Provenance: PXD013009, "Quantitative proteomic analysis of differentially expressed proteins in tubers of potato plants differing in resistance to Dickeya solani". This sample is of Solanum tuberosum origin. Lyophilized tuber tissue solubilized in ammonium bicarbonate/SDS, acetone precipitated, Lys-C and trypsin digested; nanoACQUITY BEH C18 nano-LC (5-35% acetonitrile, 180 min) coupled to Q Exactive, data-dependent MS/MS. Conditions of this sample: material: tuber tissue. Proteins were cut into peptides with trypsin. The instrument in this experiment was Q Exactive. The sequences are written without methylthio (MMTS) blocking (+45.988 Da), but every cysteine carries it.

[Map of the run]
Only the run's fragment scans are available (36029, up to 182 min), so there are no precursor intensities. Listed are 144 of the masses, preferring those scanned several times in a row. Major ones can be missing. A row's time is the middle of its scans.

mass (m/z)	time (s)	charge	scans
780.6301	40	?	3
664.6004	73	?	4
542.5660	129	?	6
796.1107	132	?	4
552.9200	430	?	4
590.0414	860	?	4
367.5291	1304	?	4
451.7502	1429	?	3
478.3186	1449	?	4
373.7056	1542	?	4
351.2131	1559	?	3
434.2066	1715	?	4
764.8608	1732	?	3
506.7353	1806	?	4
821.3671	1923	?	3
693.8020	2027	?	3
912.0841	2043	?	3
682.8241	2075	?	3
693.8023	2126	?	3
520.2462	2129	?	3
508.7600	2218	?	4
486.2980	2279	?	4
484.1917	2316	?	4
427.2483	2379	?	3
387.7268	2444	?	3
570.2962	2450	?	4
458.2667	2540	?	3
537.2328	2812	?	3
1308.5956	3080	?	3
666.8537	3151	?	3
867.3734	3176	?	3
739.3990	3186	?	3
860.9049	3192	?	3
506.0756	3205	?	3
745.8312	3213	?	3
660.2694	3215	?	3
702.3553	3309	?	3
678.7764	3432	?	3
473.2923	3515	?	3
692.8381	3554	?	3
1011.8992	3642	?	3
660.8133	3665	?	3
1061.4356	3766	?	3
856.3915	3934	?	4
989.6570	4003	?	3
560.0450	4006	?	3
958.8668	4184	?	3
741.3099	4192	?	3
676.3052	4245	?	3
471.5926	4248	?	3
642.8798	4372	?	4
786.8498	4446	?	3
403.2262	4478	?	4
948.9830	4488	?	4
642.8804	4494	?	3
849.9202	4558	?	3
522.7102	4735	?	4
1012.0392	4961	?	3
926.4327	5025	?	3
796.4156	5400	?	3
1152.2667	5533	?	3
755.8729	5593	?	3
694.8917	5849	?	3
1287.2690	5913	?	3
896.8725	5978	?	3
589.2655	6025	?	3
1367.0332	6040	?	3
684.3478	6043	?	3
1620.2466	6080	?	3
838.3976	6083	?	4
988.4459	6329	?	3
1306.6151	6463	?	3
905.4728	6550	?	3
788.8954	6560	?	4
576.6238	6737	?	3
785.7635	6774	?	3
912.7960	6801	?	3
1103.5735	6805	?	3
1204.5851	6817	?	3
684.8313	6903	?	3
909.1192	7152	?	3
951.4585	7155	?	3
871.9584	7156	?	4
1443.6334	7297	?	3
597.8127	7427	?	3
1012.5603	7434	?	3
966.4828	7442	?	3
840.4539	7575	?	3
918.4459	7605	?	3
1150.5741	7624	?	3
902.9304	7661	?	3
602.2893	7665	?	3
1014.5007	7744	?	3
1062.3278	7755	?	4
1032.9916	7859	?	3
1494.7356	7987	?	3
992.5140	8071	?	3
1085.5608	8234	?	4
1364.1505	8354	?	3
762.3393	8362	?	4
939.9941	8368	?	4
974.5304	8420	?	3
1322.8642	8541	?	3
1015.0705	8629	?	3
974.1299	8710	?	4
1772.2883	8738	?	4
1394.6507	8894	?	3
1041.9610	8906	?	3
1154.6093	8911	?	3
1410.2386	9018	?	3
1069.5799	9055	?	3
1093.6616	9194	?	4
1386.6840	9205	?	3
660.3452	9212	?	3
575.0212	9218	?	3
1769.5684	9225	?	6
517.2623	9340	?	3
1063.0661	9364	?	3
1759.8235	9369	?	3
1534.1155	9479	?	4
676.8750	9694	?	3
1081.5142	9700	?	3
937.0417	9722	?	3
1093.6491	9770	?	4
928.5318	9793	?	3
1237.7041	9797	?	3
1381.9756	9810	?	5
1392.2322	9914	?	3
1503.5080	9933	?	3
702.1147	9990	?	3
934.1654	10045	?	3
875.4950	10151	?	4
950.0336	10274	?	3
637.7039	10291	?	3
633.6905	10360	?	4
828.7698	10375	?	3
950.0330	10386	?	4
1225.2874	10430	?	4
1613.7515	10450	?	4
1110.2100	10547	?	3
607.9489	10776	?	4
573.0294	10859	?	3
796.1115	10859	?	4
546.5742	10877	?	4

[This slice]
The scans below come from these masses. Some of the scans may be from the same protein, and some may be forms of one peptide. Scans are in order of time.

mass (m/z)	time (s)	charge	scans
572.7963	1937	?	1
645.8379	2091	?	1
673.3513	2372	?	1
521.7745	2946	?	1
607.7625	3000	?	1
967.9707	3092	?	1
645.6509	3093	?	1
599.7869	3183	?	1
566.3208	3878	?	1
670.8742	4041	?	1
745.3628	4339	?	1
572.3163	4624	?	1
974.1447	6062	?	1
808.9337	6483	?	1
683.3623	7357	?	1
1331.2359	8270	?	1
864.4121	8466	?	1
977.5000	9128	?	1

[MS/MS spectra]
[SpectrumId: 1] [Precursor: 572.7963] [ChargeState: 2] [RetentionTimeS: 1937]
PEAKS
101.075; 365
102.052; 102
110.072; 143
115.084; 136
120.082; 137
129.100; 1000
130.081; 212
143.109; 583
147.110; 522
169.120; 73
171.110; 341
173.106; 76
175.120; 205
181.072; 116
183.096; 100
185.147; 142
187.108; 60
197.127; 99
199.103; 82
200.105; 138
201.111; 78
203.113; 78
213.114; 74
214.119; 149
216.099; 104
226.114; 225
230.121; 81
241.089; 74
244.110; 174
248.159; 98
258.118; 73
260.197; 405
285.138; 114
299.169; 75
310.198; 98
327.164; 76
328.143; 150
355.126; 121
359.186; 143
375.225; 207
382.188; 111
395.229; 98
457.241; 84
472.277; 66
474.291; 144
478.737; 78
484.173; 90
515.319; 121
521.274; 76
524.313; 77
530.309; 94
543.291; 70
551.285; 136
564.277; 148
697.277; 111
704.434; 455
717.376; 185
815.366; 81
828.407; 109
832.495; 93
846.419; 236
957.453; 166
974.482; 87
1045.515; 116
What each peak is: y2 +LK (260.20), y3 +D (375.23), y4 +V (474.29), y6 +NE (717.38), y6++ (359.19), y7 +E (846.42), y8 +Q (974.48), y9 +A (1045.52), b2 +VA (171.11), b3 +Q (299.17), y1-H2O (129.10), y7-H2O (828.41), y8-NH3 (957.45), y8-H2O++ (478.74), precursor-NH3++ (564.28)
Rank 1: VAQENEVDLK (very strong, 99%)
Source protein: hydroxyacylglutathione hydrolase (Q307X6)

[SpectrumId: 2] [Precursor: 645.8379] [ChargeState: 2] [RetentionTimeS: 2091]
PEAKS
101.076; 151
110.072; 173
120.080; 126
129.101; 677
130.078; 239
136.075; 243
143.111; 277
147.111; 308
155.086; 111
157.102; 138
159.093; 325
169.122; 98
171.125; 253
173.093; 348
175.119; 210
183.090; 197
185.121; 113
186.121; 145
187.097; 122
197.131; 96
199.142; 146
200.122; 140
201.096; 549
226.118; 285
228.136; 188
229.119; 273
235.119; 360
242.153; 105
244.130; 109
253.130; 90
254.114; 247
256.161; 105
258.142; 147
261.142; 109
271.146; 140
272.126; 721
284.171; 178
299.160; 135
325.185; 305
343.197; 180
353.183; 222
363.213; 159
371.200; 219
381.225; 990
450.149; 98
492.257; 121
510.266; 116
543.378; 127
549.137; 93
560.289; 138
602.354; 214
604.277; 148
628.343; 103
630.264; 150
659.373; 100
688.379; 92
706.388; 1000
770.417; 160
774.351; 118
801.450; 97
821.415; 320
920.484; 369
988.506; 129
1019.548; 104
What each peak is: y1 +K (147.11), y2 +H (284.17), y3 +P (381.23), y4 +E (510.27), y6 +PV (706.39), y7 +D (821.42), y8 +V (920.48), y9 +V (1019.55), b3 +EAA (272.13), y1-H2O (129.10), y3-H2O (363.21), y4-H2O (492.26), y6-H2O (688.38), b3-H2O (254.11), b4-H2O (353.18), a2 (173.09), a3 (244.13), imm. H (110.07)
Rank 1: EAAVVDPVEPHK (very strong, 99%)
Source protein: hydroxyacylglutathione hydrolase (Q307X6)

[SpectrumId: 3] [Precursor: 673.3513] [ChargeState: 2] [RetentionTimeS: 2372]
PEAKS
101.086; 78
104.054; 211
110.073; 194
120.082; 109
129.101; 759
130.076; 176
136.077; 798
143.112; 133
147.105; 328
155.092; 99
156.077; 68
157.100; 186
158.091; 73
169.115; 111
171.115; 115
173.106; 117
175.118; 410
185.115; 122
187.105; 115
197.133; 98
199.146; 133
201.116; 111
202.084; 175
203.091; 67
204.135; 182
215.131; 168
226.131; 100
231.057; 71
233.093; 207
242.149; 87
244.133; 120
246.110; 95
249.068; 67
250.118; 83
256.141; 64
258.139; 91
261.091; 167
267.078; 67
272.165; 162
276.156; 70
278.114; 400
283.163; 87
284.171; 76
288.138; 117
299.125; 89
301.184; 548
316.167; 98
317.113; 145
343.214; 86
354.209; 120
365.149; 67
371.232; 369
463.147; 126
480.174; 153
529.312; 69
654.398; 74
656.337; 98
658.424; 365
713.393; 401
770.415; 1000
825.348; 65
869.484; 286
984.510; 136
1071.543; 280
What each peak is: y2 +GK (204.14), y3 +P (301.18), b2 +GV (157.10), b3 +M (288.14), y2-NH3 (187.11), a2 (129.10), imm. M (104.05)
Rank 1: GVMMNKDVVAPGK (strong, 90%)
Source protein: T-complex protein 1 subunit gamma (KY290_025875, A0ABQ7UXX5)

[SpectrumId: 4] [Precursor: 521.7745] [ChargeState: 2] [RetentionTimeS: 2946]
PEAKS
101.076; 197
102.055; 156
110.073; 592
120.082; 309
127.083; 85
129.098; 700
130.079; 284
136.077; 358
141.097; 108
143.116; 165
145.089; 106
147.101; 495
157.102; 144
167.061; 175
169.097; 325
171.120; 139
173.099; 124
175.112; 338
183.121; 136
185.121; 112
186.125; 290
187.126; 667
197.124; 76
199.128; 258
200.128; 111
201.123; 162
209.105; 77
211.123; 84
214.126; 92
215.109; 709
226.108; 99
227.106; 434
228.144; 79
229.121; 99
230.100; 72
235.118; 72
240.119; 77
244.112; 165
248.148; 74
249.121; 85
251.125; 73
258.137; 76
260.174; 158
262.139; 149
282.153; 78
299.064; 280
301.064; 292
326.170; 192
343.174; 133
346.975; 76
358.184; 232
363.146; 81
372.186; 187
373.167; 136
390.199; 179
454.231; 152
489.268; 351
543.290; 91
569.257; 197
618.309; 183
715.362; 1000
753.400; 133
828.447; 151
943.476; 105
What each peak is: y2 +DK (262.14), y3 +Q (390.20), y4 +V (489.27), y5 +E (618.31), y6 +P (715.36), y6++ (358.18), y7 +L (828.45), y8 +D (943.48), y3-H2O (372.19), imm. E (102.06)
Rank 1: VDLPEVQDK (very strong, 99%)
Source protein: hydroxyacylglutathione hydrolase (Q307X6)

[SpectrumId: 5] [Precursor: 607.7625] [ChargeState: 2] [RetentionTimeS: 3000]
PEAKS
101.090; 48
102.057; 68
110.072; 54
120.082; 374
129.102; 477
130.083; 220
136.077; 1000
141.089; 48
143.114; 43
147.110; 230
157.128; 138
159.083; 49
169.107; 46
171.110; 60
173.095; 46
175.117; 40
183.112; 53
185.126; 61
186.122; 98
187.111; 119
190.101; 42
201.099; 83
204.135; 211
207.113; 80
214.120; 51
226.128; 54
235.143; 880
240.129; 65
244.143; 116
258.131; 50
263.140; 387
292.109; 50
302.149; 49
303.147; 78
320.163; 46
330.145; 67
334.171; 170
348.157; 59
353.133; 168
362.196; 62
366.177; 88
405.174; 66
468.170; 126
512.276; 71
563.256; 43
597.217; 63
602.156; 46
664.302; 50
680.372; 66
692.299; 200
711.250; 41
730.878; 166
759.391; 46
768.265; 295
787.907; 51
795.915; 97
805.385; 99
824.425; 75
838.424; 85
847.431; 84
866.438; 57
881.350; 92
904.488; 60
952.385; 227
What each peak is: y1 +K (147.11), y2 +G (204.14), y3 +C (353.13), y6 +NED (711.25), y7 +G (768.27), y8 +I (881.35), y9 +A (952.39), b2 +YV (263.14), b3 +A (334.17), y1-H2O (129.10), y2-H2O (186.12), y2-NH3 (187.11), a2 (235.14), imm. Y (136.08)
Rank 1: YVAIGNEDCGK (very strong, 99%)
Source protein: non-reducing end alpha-L-arabinofuranosidase (KY290_006720, A0ABQ7WHT0)
Probable second peptide in the scan: YRENELLTLRGDGTGK, charge 3, m/z 607.99; its peaks: b4 (563.26), b5 (692.30), b6 (805.39), y9 (904.49)

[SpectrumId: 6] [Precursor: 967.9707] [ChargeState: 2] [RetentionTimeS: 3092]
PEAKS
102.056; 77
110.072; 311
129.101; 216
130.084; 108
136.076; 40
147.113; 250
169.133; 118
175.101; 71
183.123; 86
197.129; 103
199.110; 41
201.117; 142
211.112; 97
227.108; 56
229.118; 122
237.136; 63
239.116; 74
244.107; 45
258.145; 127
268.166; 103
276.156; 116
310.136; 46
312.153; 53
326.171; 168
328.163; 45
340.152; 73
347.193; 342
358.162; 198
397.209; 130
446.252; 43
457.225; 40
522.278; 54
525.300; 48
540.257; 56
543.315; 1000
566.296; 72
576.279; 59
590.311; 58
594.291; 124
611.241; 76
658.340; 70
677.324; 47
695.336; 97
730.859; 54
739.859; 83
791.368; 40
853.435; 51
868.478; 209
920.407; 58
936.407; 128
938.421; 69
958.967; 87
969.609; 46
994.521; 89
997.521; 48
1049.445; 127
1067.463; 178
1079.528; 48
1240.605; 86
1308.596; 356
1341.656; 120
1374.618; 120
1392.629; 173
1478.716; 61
What each peak is: y1 +K (147.11), y2 +E (276.16), y3 +A (347.19), y5 +PV (543.32), y6 +D (658.34), y8 +PL (868.48), y9 +E (997.52), y11 +NE (1240.61), y12 +T (1341.66), y13 +H (1478.72), y13++ (739.86), b2 +EV (229.12), b3 +E (358.16), b4 +V (457.23), b5 +H (594.29), b6 +T (695.34), b8 +NE (938.42), b9 +E (1067.46), b12 +PLD (1392.63), y1-H2O (129.10), y1-NH3 (130.08), y2-H2O (258.15), y5-H2O (525.30), y13-H2O++ (730.86), b3-H2O (340.15), b5-H2O (576.28), b6-H2O (677.32), b7-H2O (791.37), b8-H2O (920.41), b9-H2O (1049.45), b12-H2O (1374.62), a1 (102.06), a5 (566.30), precursor-H2O++ (958.97), int PV-CO (169.13), int PV (197.13), int VH (237.14), int HT (239.12), int PVA (268.17), int PLD (326.17), int PVAE (397.21), imm. H (110.07)
Rank 1: EVEVHTNEEPLDPVAEK (very strong, 99%)
Source protein: Eukaryotic translation initiation factor 3 subunit J (KY290_014611, A0ABQ7VQS1)

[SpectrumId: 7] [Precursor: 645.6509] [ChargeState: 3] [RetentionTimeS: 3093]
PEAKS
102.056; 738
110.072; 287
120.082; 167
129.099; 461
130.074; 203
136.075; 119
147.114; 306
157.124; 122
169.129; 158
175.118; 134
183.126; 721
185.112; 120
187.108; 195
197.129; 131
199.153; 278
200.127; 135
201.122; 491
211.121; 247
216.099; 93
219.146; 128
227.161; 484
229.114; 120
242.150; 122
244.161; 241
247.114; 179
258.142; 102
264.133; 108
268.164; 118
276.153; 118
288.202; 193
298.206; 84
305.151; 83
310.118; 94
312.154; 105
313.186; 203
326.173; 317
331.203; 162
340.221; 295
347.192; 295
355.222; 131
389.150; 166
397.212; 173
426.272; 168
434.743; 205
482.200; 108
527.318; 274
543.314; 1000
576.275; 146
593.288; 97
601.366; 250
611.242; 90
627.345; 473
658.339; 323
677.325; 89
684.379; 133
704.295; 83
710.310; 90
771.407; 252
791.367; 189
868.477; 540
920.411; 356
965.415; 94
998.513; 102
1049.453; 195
The same neutral mass as scan 6, in a different charge state and at about the same time. Recurring here: that scan's y1, y2, y3, y5, y6 and y8.
What each peak is: y1 +K (147.11), y2 +E (276.15), y3 +A (347.19), y5 +PV (543.31), y6 +D (658.34), y8 +PL (868.48), y8++ (434.74), y2-H2O (258.14), b5-H2O (576.28), b6-H2O (677.33), b7-H2O (791.37), b8-H2O (920.41), b9-H2O (1049.45), a1 (102.06), a2 (201.12), int PVA (268.16), int DPV (312.15), int PLD (326.17), int HTNE (482.20), imm. H (110.07)
Rank 1: EVEVHTNEEPLDPVAEK (strong, 90%)
Source protein: Eukaryotic translation initiation factor 3 subunit J (KY290_014611, A0ABQ7VQS1)

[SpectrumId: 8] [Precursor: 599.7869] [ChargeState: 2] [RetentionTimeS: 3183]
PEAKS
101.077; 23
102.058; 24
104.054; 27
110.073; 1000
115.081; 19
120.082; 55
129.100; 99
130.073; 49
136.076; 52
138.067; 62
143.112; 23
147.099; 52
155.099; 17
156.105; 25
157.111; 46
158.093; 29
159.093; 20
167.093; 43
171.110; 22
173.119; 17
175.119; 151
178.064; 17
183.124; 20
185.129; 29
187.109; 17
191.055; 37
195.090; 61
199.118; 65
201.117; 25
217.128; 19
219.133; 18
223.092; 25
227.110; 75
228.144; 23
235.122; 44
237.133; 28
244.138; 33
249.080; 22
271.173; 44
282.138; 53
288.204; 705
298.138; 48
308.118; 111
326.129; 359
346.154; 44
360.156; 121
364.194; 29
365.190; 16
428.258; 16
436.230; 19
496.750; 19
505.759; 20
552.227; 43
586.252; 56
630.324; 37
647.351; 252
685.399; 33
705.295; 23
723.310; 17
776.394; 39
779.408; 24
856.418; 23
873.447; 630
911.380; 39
What each peak is: y1 +R (175.12), y2 +L (288.20), y5 +PFD (647.35), y6 +E (776.39), y7 +P (873.45), y8++ +H (505.76), b3 +MGH (326.13), b5 +PE (552.23), b8 +PFD (911.38), y1-NH3 (158.09), y2-NH3 (271.17), y5-NH3 (630.32), y7-NH3 (856.42), y8-H2O++ (496.75), b3-H2O (308.12), a3 (298.14), int GH-CO (167.09), int GH (195.09), int HP (235.12), int PFD (360.16), int PEPFD (586.25), imm. M (104.05), imm. H (110.07), imm. F (120.08)
Rank 1: MGHPEPFDLR (very strong, 99%)
Source protein: non-reducing end alpha-L-arabinofuranosidase (KY290_006720, A0ABQ7WHT0)

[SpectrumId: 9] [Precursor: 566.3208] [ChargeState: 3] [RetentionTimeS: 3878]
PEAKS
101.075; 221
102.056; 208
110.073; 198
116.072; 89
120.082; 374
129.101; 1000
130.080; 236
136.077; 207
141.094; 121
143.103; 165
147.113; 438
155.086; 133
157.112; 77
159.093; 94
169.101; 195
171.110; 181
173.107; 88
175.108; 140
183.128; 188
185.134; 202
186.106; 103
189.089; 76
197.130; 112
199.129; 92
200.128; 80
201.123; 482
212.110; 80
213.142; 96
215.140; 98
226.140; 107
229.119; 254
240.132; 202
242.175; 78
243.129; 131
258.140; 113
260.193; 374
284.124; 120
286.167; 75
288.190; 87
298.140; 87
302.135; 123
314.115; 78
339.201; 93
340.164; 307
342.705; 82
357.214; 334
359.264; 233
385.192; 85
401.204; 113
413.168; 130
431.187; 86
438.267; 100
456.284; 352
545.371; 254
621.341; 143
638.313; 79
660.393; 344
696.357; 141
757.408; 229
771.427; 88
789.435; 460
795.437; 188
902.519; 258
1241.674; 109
What each peak is: y1 +K (147.11), y3 +VL (359.26), y5 +SV (545.37), y6 +D (660.39), y7 +E (789.44), y8 +L (902.52), y12 (1241.67), y12++ (621.34), b2 +VE (229.12), b3 +K (357.21), b4 +V (456.28), b8 (795.44), y1-H2O (129.10), y7-H2O (771.43), b3-H2O (339.20), b4-H2O (438.27), a2 (201.12), int DSV-H2O (284.12), int DSV (302.14), int PGGQ (340.16), int DSVV (401.20), imm. E (102.06)
Rank 1: VEKVPGGQLEDSVVLK (very strong, 99%)
Source protein: T-complex protein 1 subunit gamma (KY290_025875, A0ABQ7UXX5)

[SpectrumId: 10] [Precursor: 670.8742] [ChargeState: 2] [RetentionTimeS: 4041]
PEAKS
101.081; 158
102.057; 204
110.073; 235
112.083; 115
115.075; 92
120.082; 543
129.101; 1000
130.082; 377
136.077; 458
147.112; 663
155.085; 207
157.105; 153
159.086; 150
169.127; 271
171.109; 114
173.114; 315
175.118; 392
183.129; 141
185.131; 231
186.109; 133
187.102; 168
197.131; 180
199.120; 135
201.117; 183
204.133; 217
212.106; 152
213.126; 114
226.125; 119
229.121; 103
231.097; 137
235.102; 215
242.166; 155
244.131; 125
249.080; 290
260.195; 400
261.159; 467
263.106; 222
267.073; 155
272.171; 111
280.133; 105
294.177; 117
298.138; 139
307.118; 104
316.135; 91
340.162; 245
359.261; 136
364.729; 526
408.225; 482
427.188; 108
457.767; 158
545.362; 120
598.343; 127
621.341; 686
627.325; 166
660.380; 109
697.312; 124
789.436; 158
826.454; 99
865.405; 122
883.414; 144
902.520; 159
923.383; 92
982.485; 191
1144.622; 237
Compared with scan 9, this peptide measures about 356.21 Da lighter. The peaks in common include scan 9's y1, y3, y5, y6, y7, y8 and y12++.
What each peak is: y1 +K (147.11), y2 +L (260.20), y3 +V (359.26), y5 +SV (545.36), y6 +D (660.38), y7 +E (789.44), y8 +L (902.52), y11 +GGQ (1144.62), y12++ +P (621.34), b2 +VP (197.13), b9 (883.41), b10 +V (982.49), y1-H2O (129.10), b9-H2O (865.41), int PGGQ (340.16)
Rank 1: VPGGQLEDSVVLK (very strong, 99%)
Source protein: T-complex protein 1 subunit gamma (KY290_025875, A0ABQ7UXX5)

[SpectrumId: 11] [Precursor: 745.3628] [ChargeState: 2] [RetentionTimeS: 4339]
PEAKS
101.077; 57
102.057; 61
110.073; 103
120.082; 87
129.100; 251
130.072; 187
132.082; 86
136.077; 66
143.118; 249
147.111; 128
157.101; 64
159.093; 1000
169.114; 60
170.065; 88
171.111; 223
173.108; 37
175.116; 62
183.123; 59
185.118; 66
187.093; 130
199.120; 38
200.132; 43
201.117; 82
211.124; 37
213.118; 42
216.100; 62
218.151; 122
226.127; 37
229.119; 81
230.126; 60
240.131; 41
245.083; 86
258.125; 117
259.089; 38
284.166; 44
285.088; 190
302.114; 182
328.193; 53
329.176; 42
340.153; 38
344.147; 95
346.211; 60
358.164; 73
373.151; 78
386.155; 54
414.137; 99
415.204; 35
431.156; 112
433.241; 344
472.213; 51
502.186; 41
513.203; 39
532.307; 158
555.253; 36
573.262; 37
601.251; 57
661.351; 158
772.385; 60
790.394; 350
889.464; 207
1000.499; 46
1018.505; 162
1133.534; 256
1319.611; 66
What each peak is: y1 +K (147.11), y2 +A (218.15), y3 +Q (346.21), y4 +S (433.24), y5 +V (532.31), y6 +E (661.35), y7 +E (790.39), y8 +V (889.46), y9 +E (1018.51), y10 +D (1133.53), y11 +W (1319.61), b2 +VA (171.11), b4 +WD (472.21), y3-NH3 (329.18), y7-H2O (772.39), y9-H2O (1000.50), a2 (143.12), int SQ (216.10), int EV (229.12), int AW (258.13), int WD (302.11), int DEV (344.15), int AWD (373.15), int WDE (431.16), imm. W (159.09)
Rank 1: VAWDEVEEVSQAK (very strong, 99%)
Source protein: CP12 domain-containing protein (LOC102589731, M1ALW9)

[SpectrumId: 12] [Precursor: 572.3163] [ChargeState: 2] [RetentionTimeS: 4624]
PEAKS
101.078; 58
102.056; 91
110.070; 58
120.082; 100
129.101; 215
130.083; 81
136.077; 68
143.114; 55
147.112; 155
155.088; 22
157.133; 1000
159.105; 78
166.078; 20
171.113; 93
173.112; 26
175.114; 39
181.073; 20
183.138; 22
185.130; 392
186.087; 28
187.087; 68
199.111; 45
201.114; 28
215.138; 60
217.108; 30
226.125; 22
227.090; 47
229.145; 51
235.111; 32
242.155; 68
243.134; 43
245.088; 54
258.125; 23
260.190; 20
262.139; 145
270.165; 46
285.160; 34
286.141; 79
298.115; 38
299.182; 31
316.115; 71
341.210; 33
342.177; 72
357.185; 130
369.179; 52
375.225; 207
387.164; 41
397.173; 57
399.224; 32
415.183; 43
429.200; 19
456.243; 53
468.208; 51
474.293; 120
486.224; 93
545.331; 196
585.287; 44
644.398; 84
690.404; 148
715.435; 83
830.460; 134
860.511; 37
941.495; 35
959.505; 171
What each peak is: y1 +K (147.11), y2 +D (262.14), y3 +L (375.23), y4 +V (474.29), y5 +A (545.33), y6 +V (644.40), y7 +A (715.44), y8 +D (830.46), y9 +E (959.51), b2 +AL (185.13), b4 +ED (429.20), y1-H2O (129.10), y9-H2O (941.50), a2 (157.13), int AV (171.11), int LE-CO (215.14), int LE (243.13), int DAV (286.14), int EDA (316.12), int AVLD (399.22), int EDAV (415.18), imm. E (102.06)
Rank 1: ALEDAVAVLDK (very strong, 99%)
Source protein: T-complex protein 1 subunit gamma (KY290_025875, A0ABQ7UXX5)

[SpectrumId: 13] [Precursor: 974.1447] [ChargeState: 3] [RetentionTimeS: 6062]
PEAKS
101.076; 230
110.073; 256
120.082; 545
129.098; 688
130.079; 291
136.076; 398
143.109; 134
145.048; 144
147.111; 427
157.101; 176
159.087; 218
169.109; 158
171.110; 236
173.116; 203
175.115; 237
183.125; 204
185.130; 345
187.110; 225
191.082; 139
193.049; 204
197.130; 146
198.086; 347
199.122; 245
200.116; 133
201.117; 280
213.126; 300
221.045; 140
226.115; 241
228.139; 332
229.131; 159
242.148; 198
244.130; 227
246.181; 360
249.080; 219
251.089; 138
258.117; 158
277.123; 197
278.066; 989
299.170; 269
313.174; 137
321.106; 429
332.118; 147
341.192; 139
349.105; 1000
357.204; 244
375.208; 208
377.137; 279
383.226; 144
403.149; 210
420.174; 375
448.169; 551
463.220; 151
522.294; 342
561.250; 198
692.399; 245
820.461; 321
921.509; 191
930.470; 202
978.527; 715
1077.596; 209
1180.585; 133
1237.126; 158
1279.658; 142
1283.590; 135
What each peak is: y1 +K (147.11), y2 +V (246.18), y4 +FE (522.29), y6 +GL (692.40), y8 +GA (820.46), y9 +T (921.51), y10 +G (978.53), y11 +V (1077.60), y13 +SD (1279.66), y22++ (1180.59), y23++ +I (1237.13), b2 +AC (221.05), b3 +G (278.07), b4 +A (349.11), b5 +V (448.17), b6 +I (561.25), b9 +VNR (930.47), a2 (193.05), a4 (321.11), a5 (420.17), int GAGL (299.17), imm. F (120.08)
Rank 1: ACGAVIVNRPDELQESDVGTGAGLFEVK (very strong, 99%)
Source protein: T-complex protein 1 subunit gamma (KY290_025875, A0ABQ7UXX5)

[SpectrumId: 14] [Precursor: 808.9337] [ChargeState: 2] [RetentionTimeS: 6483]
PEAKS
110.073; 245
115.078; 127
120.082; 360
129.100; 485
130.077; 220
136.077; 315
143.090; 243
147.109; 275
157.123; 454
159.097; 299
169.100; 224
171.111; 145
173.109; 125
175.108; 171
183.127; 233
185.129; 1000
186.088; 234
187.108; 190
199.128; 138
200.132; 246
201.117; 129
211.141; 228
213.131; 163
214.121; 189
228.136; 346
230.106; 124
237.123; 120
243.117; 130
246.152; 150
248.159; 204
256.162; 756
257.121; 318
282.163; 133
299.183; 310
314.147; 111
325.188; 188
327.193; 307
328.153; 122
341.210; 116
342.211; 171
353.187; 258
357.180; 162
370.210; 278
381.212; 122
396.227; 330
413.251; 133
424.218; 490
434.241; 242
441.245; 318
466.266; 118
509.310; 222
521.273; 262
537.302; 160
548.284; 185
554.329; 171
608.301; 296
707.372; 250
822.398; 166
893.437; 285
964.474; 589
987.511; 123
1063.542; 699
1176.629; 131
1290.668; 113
What each peak is: y2 +TK (248.16), y3 +W (434.24), y4 +S (521.27), y5 +S (608.30), y6 +V (707.37), y7 +D (822.40), y8 +A (893.44), y9 +A (964.47), y10 +V (1063.54), y11 +I (1176.63), y12 +N (1290.67), b2 +LA (185.13), b3 +A (256.16), b5 +AN (441.25), b6 +I (554.33), b5-NH3 (424.22), b6-NH3 (537.30), a5 (413.25), int AANI (370.21)
Rank 1: LAAANIVAADVSSWTK (very strong, 99%)
Source protein: non-reducing end alpha-L-arabinofuranosidase (KY290_006720, A0ABQ7WHT0)

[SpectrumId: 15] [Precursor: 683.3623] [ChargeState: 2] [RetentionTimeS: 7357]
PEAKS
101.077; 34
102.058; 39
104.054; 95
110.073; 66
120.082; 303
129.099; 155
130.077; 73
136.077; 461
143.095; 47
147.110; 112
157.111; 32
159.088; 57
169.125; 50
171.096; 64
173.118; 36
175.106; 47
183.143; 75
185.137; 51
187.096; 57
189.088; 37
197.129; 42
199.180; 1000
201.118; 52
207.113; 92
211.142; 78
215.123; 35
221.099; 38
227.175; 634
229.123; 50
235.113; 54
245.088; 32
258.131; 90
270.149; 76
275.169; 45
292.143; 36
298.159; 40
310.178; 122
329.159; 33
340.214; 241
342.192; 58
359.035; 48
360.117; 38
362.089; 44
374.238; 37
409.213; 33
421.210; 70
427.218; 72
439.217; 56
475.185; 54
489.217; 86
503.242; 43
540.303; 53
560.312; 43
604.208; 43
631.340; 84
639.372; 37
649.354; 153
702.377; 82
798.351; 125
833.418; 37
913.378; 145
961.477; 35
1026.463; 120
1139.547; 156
What each peak is: y2 +YK (310.18), y3 +E (439.22), y5 +PL (649.35), y6 +C (798.35), y7 +D (913.38), y8 +L (1026.46), y9 +L (1139.55), b2 +II (227.18), y3-H2O (421.21), y5-H2O (631.34), a2 (199.18), int PL (211.14), imm. Y (136.08)
Rank 1: IILLDCPLEYK (very strong, 99%)
Source protein: T-complex protein 1 subunit gamma (KY290_025875, A0ABQ7UXX5)

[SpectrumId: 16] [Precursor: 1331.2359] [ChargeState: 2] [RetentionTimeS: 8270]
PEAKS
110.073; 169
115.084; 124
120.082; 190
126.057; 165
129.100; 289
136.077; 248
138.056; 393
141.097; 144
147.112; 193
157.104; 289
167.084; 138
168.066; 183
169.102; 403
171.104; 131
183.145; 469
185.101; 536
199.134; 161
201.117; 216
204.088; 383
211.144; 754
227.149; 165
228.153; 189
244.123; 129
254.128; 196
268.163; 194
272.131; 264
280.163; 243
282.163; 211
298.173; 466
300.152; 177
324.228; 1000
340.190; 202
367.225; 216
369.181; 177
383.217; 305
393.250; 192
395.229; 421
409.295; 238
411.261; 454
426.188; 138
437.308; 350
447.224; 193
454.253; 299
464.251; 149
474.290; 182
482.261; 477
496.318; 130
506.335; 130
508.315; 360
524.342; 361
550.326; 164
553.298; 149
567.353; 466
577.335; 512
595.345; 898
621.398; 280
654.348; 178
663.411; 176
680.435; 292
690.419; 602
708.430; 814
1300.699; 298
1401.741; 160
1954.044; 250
What each peak is: y1 +K (147.11), y4 +DLV (474.29), y12 (1300.70), y13 +T (1401.74), y19 (1954.04), b4 (369.18), b5 +L (482.26), b6 +L (595.35), b7 +L (708.43), b2-H2O (167.08), b5-H2O (464.25), b6-H2O (577.34), b7-H2O (690.42), a6 (567.35), a7 (680.44), int PLL (324.23), int PSPL (395.23), int SPLL (411.26), int PSPLL (508.32), int PAVDAV (553.30), int PSPLLL (621.40)
Rank 1: SPSPLLLPAVDAVTPLSESEAIDLVK (strong, 90%)
Source protein: Proteasome subunit beta (KY290_015094, A0ABQ7VRN8)

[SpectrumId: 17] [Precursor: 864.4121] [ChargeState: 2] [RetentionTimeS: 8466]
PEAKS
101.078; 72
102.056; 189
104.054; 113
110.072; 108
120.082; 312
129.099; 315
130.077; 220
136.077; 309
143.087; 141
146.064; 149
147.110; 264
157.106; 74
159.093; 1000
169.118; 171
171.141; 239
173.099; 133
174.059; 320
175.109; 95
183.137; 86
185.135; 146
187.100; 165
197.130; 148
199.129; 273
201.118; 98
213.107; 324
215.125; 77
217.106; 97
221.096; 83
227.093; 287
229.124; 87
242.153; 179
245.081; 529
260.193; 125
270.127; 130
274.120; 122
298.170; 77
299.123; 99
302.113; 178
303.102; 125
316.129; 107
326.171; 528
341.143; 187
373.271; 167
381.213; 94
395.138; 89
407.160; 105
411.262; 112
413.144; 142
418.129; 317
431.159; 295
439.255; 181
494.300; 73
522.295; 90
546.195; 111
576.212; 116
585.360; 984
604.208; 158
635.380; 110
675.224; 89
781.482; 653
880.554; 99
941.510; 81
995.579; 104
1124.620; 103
What each peak is: y1 +K (147.11), y5 (585.36), y7 +PV (781.48), y8 +V (880.55), y9 +D (995.58), y10 +E (1124.62), b1 +(ac)-M (174.06), b2 +E (303.10), b3 +D (418.13), b4 +W (604.21), a1 (146.06), a4 (576.21), int PDL (326.17), int EDW-H2O (413.14), int EDW (431.16), int PDLL (439.26), int PVPDL (522.30), int PVPDLL (635.38), imm. E (102.06), imm. M (104.05), imm. W (159.09)
Rank 1: (ac)-MEDWEDVPVPDLLK (very strong, 99%)
Source protein: Eukaryotic translation initiation factor 3 subunit J (KY290_014611, A0ABQ7VQS1)

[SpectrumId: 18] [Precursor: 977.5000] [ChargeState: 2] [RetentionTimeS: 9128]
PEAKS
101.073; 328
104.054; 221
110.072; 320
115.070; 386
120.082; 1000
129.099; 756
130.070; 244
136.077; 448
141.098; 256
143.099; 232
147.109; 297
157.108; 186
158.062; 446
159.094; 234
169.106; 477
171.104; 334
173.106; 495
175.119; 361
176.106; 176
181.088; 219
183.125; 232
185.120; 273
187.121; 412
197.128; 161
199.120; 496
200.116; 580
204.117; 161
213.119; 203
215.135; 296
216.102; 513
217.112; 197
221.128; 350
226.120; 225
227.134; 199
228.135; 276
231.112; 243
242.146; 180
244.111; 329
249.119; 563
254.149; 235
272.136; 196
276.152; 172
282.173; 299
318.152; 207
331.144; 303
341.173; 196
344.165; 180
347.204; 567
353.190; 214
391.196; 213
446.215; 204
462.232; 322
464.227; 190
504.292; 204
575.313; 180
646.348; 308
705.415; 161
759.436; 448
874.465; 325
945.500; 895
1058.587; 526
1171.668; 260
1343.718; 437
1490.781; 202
What each peak is: y1 +R (175.12), y3 +AT (347.20), y4 +D (462.23), y5 +I (575.31), y6 +A (646.35), y7 +L (759.44), y8 +D (874.47), y9 +A (945.50), y10 +I (1058.59), y11 +L (1171.67), y13 +GD (1343.72), y14 +F (1490.78), y1-H2O (157.11), b2-H2O (231.11), a2 (221.13), imm. F (120.08)
Rank 1: FTSQFGDLIADLAIDATR (very strong, 99%)
Source protein: T-complex protein 1 subunit gamma (KY290_025875, A0ABQ7UXX5)

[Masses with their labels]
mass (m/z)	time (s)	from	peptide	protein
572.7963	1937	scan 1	VAQENEVDLK	hydroxyacylglutathione hydrolase (Q307X6)
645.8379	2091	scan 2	EAAVVDPVEPHK	hydroxyacylglutathione hydrolase (Q307X6)
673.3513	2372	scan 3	GVMMNKDVVAPGK	T-complex protein 1 subunit gamma (A0ABQ7UXX5)
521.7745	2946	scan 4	VDLPEVQDK	hydroxyacylglutathione hydrolase (Q307X6)
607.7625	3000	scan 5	YVAIGNEDCGK	non-reducing end alpha-L-arabinofuranosidase (A0ABQ7WHT0)
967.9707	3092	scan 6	EVEVHTNEEPLDPVAEK	Eukaryotic translation initiation factor 3 subunit J (A0ABQ7VQS1)
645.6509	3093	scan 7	EVEVHTNEEPLDPVAEK	Eukaryotic translation initiation factor 3 subunit J (A0ABQ7VQS1)
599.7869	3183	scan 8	MGHPEPFDLR	non-reducing end alpha-L-arabinofuranosidase (A0ABQ7WHT0)
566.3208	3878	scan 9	VEKVPGGQLEDSVVLK	T-complex protein 1 subunit gamma (A0ABQ7UXX5)
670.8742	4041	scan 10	VPGGQLEDSVVLK	T-complex protein 1 subunit gamma (A0ABQ7UXX5)
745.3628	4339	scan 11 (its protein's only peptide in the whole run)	VAWDEVEEVSQAK	CP12 domain-containing protein (M1ALW9) (rests on one peptide)
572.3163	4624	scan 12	ALEDAVAVLDK	T-complex protein 1 subunit gamma (A0ABQ7UXX5)
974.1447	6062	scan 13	ACGAVIVNRPDELQESDVGTGAGLFEVK	T-complex protein 1 subunit gamma (A0ABQ7UXX5)
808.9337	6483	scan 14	LAAANIVAADVSSWTK	non-reducing end alpha-L-arabinofuranosidase (A0ABQ7WHT0)
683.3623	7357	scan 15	IILLDCPLEYK	T-complex protein 1 subunit gamma (A0ABQ7UXX5)
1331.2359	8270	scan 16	SPSPLLLPAVDAVTPLSESEAIDLVK	Proteasome subunit beta (A0ABQ7VRN8)
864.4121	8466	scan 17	(ac)-MEDWEDVPVPDLLK	Eukaryotic translation initiation factor 3 subunit J (A0ABQ7VQS1)
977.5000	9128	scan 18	FTSQFGDLIADLAIDATR	T-complex protein 1 subunit gamma (A0ABQ7UXX5)

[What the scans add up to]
- Scans 1, 2 and 4: 3 peptides of hydroxyacylglutathione hydrolase (Q307X6). These scans cover residues 24-35, 39-48 and 228-236 of its 258 residues.
- Scans 3, 9, 10, 12, 13, 15 and 18: 7 peptides of T-complex protein 1 subunit gamma (KY290_025875, A0ABQ7UXX5). These scans cover residues 127-137, 162-179, 200-228, 238-248 and 326-353 of its 555 residues.
- Scans 5, 8 and 14: 3 peptides of non-reducing end alpha-L-arabinofuranosidase (KY290_006720, A0ABQ7WHT0). These scans cover residues 183-198 and 367-387 of its 854 residues.
- Scans 6, 7 and 17: 2 peptides of Eukaryotic translation initiation factor 3 subunit J (KY290_014611, A0ABQ7VQS1). These scans cover residues 1-14 and 70-86 of its 224 residues.